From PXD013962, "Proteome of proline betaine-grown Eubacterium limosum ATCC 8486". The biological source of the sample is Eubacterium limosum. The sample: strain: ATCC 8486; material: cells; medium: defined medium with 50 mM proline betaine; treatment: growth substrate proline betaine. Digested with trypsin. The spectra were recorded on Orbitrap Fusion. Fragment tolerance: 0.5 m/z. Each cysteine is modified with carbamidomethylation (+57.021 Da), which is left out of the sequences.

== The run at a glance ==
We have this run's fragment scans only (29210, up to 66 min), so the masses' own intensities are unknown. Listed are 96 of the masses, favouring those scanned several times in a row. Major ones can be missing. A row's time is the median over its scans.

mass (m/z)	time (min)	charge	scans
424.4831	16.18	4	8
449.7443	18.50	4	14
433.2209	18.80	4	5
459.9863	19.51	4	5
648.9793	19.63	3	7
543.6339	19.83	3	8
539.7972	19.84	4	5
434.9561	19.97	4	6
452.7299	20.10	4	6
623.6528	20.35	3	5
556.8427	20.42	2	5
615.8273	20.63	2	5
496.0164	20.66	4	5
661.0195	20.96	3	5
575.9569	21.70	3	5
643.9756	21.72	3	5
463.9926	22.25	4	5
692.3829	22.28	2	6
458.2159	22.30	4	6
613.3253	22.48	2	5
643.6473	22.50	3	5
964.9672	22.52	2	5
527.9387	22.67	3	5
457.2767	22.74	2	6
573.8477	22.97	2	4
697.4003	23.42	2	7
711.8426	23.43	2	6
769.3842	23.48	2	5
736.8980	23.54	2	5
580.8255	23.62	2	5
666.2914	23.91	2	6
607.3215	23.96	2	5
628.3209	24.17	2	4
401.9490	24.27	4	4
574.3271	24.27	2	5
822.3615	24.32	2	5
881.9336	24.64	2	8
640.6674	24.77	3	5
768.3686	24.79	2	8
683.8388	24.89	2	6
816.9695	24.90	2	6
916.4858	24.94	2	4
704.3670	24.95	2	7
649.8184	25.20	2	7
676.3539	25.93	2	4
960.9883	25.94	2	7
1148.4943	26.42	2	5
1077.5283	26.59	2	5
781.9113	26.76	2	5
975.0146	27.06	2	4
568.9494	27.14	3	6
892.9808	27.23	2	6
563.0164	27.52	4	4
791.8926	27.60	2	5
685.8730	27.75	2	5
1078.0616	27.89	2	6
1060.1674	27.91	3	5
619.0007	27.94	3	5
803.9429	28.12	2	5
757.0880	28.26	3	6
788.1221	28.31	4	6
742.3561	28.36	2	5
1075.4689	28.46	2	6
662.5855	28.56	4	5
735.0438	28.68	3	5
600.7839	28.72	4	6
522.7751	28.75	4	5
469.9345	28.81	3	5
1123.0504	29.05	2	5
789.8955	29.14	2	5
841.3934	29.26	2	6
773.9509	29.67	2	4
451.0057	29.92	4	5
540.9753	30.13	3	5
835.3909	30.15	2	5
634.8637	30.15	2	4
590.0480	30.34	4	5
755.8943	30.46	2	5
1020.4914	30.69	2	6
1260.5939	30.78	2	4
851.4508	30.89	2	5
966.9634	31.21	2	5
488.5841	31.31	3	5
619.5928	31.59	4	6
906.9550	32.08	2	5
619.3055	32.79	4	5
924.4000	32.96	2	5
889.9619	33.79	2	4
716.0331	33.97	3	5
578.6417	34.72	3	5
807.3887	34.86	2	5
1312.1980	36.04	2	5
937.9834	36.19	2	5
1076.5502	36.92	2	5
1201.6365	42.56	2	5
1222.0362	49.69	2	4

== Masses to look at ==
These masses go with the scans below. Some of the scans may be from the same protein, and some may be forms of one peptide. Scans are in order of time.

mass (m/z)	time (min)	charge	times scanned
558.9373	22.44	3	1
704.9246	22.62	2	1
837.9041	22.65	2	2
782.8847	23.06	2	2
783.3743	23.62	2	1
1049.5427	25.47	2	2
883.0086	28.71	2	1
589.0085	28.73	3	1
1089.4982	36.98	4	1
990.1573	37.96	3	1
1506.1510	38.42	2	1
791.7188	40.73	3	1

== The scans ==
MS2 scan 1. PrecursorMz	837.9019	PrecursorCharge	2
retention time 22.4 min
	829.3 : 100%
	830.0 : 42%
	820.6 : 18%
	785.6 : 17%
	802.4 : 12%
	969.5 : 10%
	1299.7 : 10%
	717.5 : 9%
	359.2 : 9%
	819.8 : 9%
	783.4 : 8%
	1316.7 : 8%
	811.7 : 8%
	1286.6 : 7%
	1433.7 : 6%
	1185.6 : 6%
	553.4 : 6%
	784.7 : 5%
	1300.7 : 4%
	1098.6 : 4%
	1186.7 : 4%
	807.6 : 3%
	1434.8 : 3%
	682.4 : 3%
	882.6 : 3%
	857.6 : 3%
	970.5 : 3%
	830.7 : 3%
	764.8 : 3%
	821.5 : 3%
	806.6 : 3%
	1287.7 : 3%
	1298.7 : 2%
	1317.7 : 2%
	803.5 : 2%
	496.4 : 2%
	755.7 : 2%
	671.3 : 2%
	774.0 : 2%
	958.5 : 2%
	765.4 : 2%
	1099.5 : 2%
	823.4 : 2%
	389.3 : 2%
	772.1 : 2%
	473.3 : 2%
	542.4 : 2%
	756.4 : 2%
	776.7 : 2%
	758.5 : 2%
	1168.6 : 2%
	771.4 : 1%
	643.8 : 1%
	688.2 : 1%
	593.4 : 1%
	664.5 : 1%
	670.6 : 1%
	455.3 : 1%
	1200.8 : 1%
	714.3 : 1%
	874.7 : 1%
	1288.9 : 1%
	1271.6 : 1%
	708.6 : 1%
Shortlist:
  QLFTSESVTEGHPDK (prob. 99%)
Source protein: S-adenosylmethionine synthase (metK, A0AAC9QVN8)
Ions assigned:
y3	359.2
y4	496.4
y5	553.4
y6	682.4
y7	783.4
y8	882.6
y9	969.5
y10	1098.6
y11	1185.6
y12	1286.6
y13	1433.7
y13(2+)	717.5
y14(2+)	774.0
b12	1316.7
b12-18	1298.7
b12-17	1299.7
prec-18(2+)	829.3
y9+i	970.5
y10+i	1099.5
y11+i	1186.7
y12+i	1287.7
b12-17+i	1300.7
b12+i	1317.7
y13+i	1434.8

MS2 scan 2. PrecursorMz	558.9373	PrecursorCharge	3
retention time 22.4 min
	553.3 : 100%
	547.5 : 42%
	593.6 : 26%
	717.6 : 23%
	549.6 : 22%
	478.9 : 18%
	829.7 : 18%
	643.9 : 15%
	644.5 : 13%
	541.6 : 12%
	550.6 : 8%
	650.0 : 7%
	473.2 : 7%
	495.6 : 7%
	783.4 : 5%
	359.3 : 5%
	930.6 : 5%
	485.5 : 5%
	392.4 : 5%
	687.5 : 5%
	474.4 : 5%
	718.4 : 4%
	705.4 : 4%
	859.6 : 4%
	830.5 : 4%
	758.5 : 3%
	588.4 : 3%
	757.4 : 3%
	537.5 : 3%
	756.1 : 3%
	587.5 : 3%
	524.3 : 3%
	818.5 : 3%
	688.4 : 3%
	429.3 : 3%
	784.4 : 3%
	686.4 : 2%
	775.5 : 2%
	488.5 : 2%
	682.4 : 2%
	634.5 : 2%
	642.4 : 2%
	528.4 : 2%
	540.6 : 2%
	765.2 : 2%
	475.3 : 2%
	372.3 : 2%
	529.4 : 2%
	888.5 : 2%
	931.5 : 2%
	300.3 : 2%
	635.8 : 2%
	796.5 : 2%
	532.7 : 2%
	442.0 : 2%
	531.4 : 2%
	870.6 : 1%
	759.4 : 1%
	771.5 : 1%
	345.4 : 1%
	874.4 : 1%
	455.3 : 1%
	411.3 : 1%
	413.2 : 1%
The same neutral mass as scan 1, in a different charge state and at about the same time. Shared peaks include scan 1's y3, y5, y6, y7 and y13(2+).
Shortlist:
  QLFTSESVTEGHPDK (prob. 99%)
Source protein: S-adenosylmethionine synthase (metK, A0AAC9QVN8)
Ions assigned:
y3	359.3
y5	553.3
y6	682.4
y7	783.4
y7(2+)	392.4
y11(2+)	593.6
y12(2+)	643.9
y13(2+)	717.6
y13(3+)	478.9
y7+i	784.4

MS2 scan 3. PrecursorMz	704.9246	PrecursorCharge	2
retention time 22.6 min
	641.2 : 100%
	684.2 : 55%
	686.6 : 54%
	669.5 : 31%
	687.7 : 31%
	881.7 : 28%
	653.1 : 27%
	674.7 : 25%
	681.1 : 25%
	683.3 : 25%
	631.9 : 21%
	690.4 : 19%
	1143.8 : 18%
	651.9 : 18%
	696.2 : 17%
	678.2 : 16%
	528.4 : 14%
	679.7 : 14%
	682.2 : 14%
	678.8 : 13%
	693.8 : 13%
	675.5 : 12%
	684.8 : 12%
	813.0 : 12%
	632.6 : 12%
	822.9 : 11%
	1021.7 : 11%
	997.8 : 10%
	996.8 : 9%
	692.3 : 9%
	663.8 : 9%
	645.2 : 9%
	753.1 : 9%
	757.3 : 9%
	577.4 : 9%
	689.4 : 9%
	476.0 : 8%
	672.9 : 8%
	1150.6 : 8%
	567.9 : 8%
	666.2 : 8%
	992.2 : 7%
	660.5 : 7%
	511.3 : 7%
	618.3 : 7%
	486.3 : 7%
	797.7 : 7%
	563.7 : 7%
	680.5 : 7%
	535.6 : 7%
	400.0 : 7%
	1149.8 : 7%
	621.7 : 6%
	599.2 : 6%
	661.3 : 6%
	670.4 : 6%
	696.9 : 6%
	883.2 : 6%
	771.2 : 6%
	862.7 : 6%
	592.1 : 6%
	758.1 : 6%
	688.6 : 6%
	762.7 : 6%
Shortlist:
  KHFDLRPAAIIK (prob. 99%)
Source protein: S-adenosylmethionine synthase (metK, A0AAC9QVN8)
Ions assigned:
y8	881.7
y9	996.8
y10	1143.8
b4	528.4
b6	797.7
b10	1149.8
b4-17	511.3
y11(2+) or b5	641.2
prec-18(2+)	696.2

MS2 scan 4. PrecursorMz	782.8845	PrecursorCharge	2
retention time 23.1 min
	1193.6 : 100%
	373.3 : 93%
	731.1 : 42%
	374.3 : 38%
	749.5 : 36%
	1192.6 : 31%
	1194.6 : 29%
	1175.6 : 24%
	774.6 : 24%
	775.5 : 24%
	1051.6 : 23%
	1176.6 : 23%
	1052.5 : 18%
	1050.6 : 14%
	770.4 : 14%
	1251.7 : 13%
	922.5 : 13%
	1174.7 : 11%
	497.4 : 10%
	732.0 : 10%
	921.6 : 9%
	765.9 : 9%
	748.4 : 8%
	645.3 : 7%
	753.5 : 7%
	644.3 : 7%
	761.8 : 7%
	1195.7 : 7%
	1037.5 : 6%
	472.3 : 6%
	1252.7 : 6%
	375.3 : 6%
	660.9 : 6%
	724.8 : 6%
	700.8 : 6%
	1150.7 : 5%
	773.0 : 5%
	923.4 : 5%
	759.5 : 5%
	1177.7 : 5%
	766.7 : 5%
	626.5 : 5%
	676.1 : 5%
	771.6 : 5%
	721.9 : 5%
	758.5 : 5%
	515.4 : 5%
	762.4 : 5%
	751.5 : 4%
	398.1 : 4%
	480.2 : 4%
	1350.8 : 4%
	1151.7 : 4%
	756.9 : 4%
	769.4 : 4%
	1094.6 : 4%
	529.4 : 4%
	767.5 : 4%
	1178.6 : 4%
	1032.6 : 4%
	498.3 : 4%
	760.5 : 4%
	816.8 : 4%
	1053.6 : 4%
Shortlist:
  SQVTVEYNDGVPTR (prob. 98%)
Source protein: S-adenosylmethionine synthase (metK, A0AAC9QVN8)
Ions assigned:
y3	373.3
y4	472.3
y5	529.4
y7	758.5
y9	1050.6
b5	515.4
b11	1192.6
y9-18	1032.6
b5-18	497.4
b11-18	1174.7
b11-17	1175.6
y8 or b8	921.6

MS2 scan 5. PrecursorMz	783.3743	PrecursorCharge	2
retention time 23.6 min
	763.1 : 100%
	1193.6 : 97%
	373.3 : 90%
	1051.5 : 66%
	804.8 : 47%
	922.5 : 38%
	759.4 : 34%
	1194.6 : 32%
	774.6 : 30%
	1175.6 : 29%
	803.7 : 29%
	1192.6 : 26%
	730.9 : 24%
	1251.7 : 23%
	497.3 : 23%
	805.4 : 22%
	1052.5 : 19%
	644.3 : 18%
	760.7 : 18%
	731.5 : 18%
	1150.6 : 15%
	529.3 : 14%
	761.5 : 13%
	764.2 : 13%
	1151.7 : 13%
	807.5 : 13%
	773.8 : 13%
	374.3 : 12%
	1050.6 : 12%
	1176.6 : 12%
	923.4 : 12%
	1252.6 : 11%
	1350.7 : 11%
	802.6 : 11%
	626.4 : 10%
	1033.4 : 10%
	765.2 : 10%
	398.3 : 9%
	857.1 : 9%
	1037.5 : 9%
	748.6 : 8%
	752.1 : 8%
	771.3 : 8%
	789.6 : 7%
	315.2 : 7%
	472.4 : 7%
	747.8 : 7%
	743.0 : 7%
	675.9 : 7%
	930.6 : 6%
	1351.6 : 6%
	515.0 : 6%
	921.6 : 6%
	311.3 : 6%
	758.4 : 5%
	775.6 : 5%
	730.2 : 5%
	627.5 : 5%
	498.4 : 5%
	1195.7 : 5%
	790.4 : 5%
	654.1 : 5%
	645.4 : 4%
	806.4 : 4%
Compared with scan 4, this peptide measures about 0.98 Da heavier. Shared peaks include that scan's y3, y4 and y5.
Shortlist:
  SQVTVEYN(deam)DGVPTR (prob. 60%)
Source protein: S-adenosylmethionine synthase (metK, A0AAC9QVN8), if the peptide is right
Ions assigned:
y3	373.3
y4	472.4
y5	529.3
y7	759.4
y8	922.5
y9	1051.5
y10	1150.6
y11	1251.7
y12	1350.7
y12(2+)	675.9
b3	315.2
b7	807.5
b9	1037.5
b11	1193.6
y9-18	1033.4
y13-18(2+)	730.9
b4-18	398.3
b5-18	497.3
b11-18	1175.6
b6-18 or y6-18	626.4
y6 or b6	644.3
prec-18(2+)	774.6
y3+i	374.3
y8+i	923.4
y9+i	1052.5
y10+i	1151.7
b11-18+i	1176.6
b11+i	1194.6
y11+i	1252.6
y12+i	1351.6

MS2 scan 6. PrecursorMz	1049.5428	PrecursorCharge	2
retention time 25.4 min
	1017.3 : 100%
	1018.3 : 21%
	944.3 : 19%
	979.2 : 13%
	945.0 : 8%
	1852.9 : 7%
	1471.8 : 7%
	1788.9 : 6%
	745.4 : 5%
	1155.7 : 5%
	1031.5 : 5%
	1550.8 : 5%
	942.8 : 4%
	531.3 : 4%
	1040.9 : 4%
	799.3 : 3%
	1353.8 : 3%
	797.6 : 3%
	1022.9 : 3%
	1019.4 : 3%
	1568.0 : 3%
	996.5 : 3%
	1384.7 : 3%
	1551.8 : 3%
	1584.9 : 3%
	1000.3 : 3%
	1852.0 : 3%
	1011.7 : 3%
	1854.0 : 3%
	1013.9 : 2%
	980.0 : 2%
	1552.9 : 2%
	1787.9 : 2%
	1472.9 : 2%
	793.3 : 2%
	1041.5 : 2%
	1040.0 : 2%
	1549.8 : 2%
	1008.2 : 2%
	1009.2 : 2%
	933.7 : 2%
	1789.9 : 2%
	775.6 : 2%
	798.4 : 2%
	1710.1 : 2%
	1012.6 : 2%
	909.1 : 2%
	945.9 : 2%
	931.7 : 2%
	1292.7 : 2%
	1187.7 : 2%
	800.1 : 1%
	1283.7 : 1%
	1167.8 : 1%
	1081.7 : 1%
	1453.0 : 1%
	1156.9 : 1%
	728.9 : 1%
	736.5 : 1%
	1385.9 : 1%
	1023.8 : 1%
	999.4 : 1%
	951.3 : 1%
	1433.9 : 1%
Shortlist:
  VDTVVISTQHSADVDAATIR (prob. 99%)
Source protein: S-adenosylmethionine synthase (metK, A0AAC9QVN8)
Ions assigned:
y5	531.3
y7	745.4
y11	1155.7
y13	1384.7
y14	1471.8
y15	1584.9
y15(2+)	793.3
y18(2+)	942.8
y19(2+)	1000.3
b13	1353.8
b8-18	797.6
b15-17	1550.8
prec-18(2+)	1040.9
b8-18+i	798.4
y14+i	1472.9
b15-17+i	1551.8

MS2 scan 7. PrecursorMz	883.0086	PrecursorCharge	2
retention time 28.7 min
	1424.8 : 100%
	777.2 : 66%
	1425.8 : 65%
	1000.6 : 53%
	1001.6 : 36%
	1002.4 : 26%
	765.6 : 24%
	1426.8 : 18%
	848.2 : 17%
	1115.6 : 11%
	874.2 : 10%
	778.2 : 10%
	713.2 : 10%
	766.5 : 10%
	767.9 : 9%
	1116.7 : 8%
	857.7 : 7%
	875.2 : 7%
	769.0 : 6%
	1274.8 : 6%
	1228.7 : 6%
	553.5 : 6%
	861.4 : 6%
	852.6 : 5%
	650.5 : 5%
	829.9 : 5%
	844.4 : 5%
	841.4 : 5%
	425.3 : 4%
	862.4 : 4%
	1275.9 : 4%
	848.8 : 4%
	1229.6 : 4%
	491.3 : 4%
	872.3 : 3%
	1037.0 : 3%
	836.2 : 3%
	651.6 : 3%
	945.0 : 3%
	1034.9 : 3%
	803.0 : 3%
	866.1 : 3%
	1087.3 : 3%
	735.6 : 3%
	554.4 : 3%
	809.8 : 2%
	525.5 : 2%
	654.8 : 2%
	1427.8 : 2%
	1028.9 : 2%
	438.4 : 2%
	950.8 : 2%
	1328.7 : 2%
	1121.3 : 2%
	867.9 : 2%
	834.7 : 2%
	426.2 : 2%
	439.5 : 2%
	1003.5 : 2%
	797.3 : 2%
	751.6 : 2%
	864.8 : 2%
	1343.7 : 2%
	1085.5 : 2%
Shortlist:
  VIKPVIDPALLDENTK (prob. 99%)
Source protein: S-adenosylmethionine synthase (metK, A0AAC9QVN8)
Ions assigned:
y4	491.3
y9	1000.6
y10	1115.6
y11	1228.7
y13	1424.8
y13(2+)	713.2
y14(2+)	777.2
b4	438.4
b6	650.5
b7	765.6
b12	1274.8
y14-18(2+)	767.9
prec-18(2+)	874.2
b7+i	766.5
y9+i	1001.6
y10+i	1116.7
y11+i	1229.6
b12+i	1275.9
y13+i	1425.8

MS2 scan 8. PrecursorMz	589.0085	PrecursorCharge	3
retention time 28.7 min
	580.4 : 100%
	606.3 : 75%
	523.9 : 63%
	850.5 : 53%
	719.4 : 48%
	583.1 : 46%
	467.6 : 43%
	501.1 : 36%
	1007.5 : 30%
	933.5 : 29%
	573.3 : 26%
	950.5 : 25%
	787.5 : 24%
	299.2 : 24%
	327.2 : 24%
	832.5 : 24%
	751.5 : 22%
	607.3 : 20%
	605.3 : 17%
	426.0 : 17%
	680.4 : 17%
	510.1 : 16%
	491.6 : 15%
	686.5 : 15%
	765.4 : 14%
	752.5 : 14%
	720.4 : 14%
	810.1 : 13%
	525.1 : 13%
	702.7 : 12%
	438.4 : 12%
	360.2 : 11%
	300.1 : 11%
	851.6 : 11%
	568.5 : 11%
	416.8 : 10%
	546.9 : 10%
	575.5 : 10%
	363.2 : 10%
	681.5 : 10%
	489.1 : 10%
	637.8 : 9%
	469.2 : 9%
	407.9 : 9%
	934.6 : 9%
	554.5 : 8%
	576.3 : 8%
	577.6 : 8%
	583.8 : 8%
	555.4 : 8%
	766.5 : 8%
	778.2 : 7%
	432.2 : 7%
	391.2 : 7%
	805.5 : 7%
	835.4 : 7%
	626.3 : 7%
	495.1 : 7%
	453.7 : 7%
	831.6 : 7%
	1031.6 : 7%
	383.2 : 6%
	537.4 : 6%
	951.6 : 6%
Shortlist:
  VIKPVIDPALLDENTK (prob. 99%)
Source protein: S-adenosylmethionine synthase (metK, A0AAC9QVN8)
Ions assigned:
y5	606.3
y6	719.4
y6(2+)	360.2
y7	832.5
y7(2+)	416.8
y9(2+)	501.1
b4	438.4
b5	537.4
b7	765.4
b7(2+)	383.2
b8(2+)	432.2
b9	933.5
b9(2+)	467.6
b10(2+)	523.9
b11(2+)	580.4
b12(2+)	637.8
b13(2+)	702.7
b15(2+)	810.1
prec-18(3+)	583.1
y5+i	607.3
y6+i	720.4
b7+i	766.5
b9+i	934.6

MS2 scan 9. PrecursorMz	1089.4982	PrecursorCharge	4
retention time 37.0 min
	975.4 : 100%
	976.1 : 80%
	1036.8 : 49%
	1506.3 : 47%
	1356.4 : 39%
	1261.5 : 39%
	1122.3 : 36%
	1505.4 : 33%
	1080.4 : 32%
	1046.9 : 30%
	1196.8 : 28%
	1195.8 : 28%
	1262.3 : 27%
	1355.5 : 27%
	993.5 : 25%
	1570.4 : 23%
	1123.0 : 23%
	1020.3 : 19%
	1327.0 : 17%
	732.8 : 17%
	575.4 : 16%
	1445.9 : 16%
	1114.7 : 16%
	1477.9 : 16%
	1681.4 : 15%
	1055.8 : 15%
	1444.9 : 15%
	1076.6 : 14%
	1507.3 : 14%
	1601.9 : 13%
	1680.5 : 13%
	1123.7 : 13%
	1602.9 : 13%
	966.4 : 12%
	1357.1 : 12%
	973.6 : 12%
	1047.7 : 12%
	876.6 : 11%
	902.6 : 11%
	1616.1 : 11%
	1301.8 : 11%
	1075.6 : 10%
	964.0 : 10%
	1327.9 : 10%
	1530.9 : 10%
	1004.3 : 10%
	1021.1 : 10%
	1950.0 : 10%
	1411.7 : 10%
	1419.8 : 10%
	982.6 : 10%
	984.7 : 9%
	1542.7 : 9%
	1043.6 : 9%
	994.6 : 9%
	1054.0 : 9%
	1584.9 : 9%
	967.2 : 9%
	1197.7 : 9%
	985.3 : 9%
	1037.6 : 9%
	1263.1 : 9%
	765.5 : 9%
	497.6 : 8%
Shortlist:
  EGKLEEEDLATGAGDQGMMFGFACNETPELMPMPISLAHK selected as M+3 (prob. 55%)
  EGKLEEEDLATGAGDQGMMFGFACN(deam)ETPELMPMPISLAHK selected as M+2 (prob. 35%)
Either deamidation, or the instrument picked a heavier isotope.
Source protein: S-adenosylmethionine synthase (metK, A0AAC9QVN8)
Ions assigned, taking the likeliest candidate:
y7	765.5
y9	993.5
y9(2+)	497.6
y20(2+)	1122.3
y21(2+)	1195.8
y22(2+)	1261.5
y23(2+)	1327.0
y24(2+)	1355.5
y27(2+)	1505.4
y30(3+)	1080.4
b9	1043.6
b10	1114.7
b20(2+)	1055.8
b27(2+)	1444.9
b31(2+)	1680.5
y17-18	1950.0
y9+i	994.6

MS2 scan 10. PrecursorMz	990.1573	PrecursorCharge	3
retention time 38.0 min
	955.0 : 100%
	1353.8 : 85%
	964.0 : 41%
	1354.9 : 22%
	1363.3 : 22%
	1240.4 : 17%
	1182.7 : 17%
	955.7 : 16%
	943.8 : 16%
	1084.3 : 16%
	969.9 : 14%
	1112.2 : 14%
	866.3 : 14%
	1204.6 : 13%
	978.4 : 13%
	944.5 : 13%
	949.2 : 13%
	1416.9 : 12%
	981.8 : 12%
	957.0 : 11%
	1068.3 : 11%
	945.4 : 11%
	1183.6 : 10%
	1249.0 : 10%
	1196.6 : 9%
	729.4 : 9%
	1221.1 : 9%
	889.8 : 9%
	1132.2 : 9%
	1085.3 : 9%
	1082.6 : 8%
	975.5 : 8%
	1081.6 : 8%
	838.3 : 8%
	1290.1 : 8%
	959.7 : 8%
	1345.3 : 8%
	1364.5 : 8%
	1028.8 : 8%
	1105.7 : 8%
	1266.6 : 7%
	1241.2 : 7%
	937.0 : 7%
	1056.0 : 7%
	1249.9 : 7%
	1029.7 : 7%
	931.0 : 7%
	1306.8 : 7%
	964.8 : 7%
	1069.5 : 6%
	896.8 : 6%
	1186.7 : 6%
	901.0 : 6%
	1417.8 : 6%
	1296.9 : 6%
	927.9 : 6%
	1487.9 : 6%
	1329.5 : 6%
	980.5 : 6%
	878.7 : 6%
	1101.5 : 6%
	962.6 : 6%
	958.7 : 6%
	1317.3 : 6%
Shortlist:
  VACETSVSTGLVLVAGEITTNCYADIPK (prob. 90%)
Source protein: S-adenosylmethionine synthase (metK, A0AAC9QVN8)
Ions assigned:
y7	866.3
y8	980.5
y9	1081.6
y10	1182.7
y20(2+)	1068.3
b11	1105.7
b14	1416.9
b15	1487.9
b19(2+)	944.5
b22(2+)	1132.2
b24(2+)	1249.0
b25(2+)	1306.8
b26(2+)	1363.3
b7-18	729.4
b12-18	1186.7
b24-18(2+)	1240.4
b12 or y23(2+)	1204.6
y10+i	1183.6
b14+i	1417.8

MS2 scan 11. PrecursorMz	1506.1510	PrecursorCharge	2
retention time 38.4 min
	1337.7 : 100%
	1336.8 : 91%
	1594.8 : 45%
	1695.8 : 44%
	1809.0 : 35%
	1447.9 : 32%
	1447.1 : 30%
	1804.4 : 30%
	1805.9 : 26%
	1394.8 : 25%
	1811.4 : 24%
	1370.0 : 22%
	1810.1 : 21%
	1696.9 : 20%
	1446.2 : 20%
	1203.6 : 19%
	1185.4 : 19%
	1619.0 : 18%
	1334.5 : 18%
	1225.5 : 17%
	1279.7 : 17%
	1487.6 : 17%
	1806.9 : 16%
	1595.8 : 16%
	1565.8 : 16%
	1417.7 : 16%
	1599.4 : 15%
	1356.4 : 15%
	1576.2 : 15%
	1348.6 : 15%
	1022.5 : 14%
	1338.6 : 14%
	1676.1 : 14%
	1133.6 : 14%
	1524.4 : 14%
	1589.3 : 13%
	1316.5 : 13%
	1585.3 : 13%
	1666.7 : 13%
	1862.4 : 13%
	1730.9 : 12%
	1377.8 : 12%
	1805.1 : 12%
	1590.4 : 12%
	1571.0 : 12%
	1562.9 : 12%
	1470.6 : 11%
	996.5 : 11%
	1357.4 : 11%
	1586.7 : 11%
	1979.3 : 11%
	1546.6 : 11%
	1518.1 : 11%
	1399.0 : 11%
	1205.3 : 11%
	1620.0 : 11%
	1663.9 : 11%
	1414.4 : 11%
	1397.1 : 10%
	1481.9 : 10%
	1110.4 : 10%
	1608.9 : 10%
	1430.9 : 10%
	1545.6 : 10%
Shortlist:
  YGFDCETCAVLTSIDEQSSDIAMGVDK (prob. 90%)
Source protein: S-adenosylmethionine synthase (metK, A0AAC9QVN8)
Ions assigned:
y10	1022.5
y12	1279.7
y13	1394.8
y15	1594.8
y16	1695.8
y17	1809.0
b10	1203.6
b11	1316.5
b12	1417.7
y11-17	1133.6
b10-18 or y22(2+)	1185.4
y15+i	1595.8
y16+i	1696.9
y17+i	1810.1

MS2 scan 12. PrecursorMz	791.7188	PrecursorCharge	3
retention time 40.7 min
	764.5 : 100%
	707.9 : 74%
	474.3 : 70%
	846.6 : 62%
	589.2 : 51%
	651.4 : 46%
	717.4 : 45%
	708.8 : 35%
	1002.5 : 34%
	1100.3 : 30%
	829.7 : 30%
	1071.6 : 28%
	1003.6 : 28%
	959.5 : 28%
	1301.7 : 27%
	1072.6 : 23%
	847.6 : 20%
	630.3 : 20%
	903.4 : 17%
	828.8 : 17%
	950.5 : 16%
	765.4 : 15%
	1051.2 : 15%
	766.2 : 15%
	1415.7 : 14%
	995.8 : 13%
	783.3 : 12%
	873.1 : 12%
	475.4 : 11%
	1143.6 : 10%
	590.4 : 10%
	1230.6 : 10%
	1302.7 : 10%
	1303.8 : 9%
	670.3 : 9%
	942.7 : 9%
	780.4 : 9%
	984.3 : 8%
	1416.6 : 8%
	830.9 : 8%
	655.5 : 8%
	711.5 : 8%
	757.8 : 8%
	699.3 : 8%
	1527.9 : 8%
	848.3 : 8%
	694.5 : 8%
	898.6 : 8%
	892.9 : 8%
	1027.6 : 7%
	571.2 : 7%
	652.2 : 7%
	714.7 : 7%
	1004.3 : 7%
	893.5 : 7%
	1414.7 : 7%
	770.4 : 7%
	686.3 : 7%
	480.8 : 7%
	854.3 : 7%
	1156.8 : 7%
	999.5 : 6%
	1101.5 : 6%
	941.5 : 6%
Shortlist:
  ICDQISDAVLDAIIEQDPMAR (prob. 99%)
Source protein: S-adenosylmethionine synthase (metK, A0AAC9QVN8)
Ions assigned:
y4	474.3
y5	589.2
y7	846.6
y8	959.5
y9	1072.6
y10	1143.6
y12(2+)	686.3
b5	630.3
b8	903.4
b9	1002.5
b11	1230.6
b12	1301.7
b12(2+)	651.4
b13	1414.7
b13(2+)	707.9
b14	1527.9
b14(2+)	764.5
b16(2+)	892.9
b17(2+)	950.5
b20(2+)	1100.3
y6 or b6	717.4
y15(2+) or b15(2+)	828.8
y4+i	475.4
y5+i	590.4
y7+i	847.6
b9+i	1003.6
b12+i	1302.7

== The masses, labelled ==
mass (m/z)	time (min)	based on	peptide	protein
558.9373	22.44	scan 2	QLFTSESVTEGHPDK	metK
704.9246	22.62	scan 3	KHFDLRPAAIIK	metK
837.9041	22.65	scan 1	QLFTSESVTEGHPDK	metK
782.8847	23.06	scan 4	SQVTVEYNDGVPTR	metK
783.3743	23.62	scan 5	SQVTVEYN(deam)DGVPTR (uncertain)	metK, if the peptide is right
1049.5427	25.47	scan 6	VDTVVISTQHSADVDAATIR	metK
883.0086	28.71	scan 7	VIKPVIDPALLDENTK	metK
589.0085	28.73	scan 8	VIKPVIDPALLDENTK	metK
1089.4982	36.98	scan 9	EGKLEEEDLATGAGDQGMMFGFACNETPELMPMPISLAHK selected as M+3 (uncertain)	metK
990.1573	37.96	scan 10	VACETSVSTGLVLVAGEITTNCYADIPK	metK
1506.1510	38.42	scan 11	YGFDCETCAVLTSIDEQSSDIAMGVDK	metK
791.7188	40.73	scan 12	ICDQISDAVLDAIIEQDPMAR	metK

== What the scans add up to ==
- Scans 1, 2, 3, 4, 6, 7, 8, 9, 10, 11 and 12: 9 peptides of S-adenosylmethionine synthase (metK, A0AAC9QVN8). These scans cover residues 4-67, 83-109, 115-154, 177-210, 217-232 and 342-353 of its 393 residues. Scan 5 may belong here too.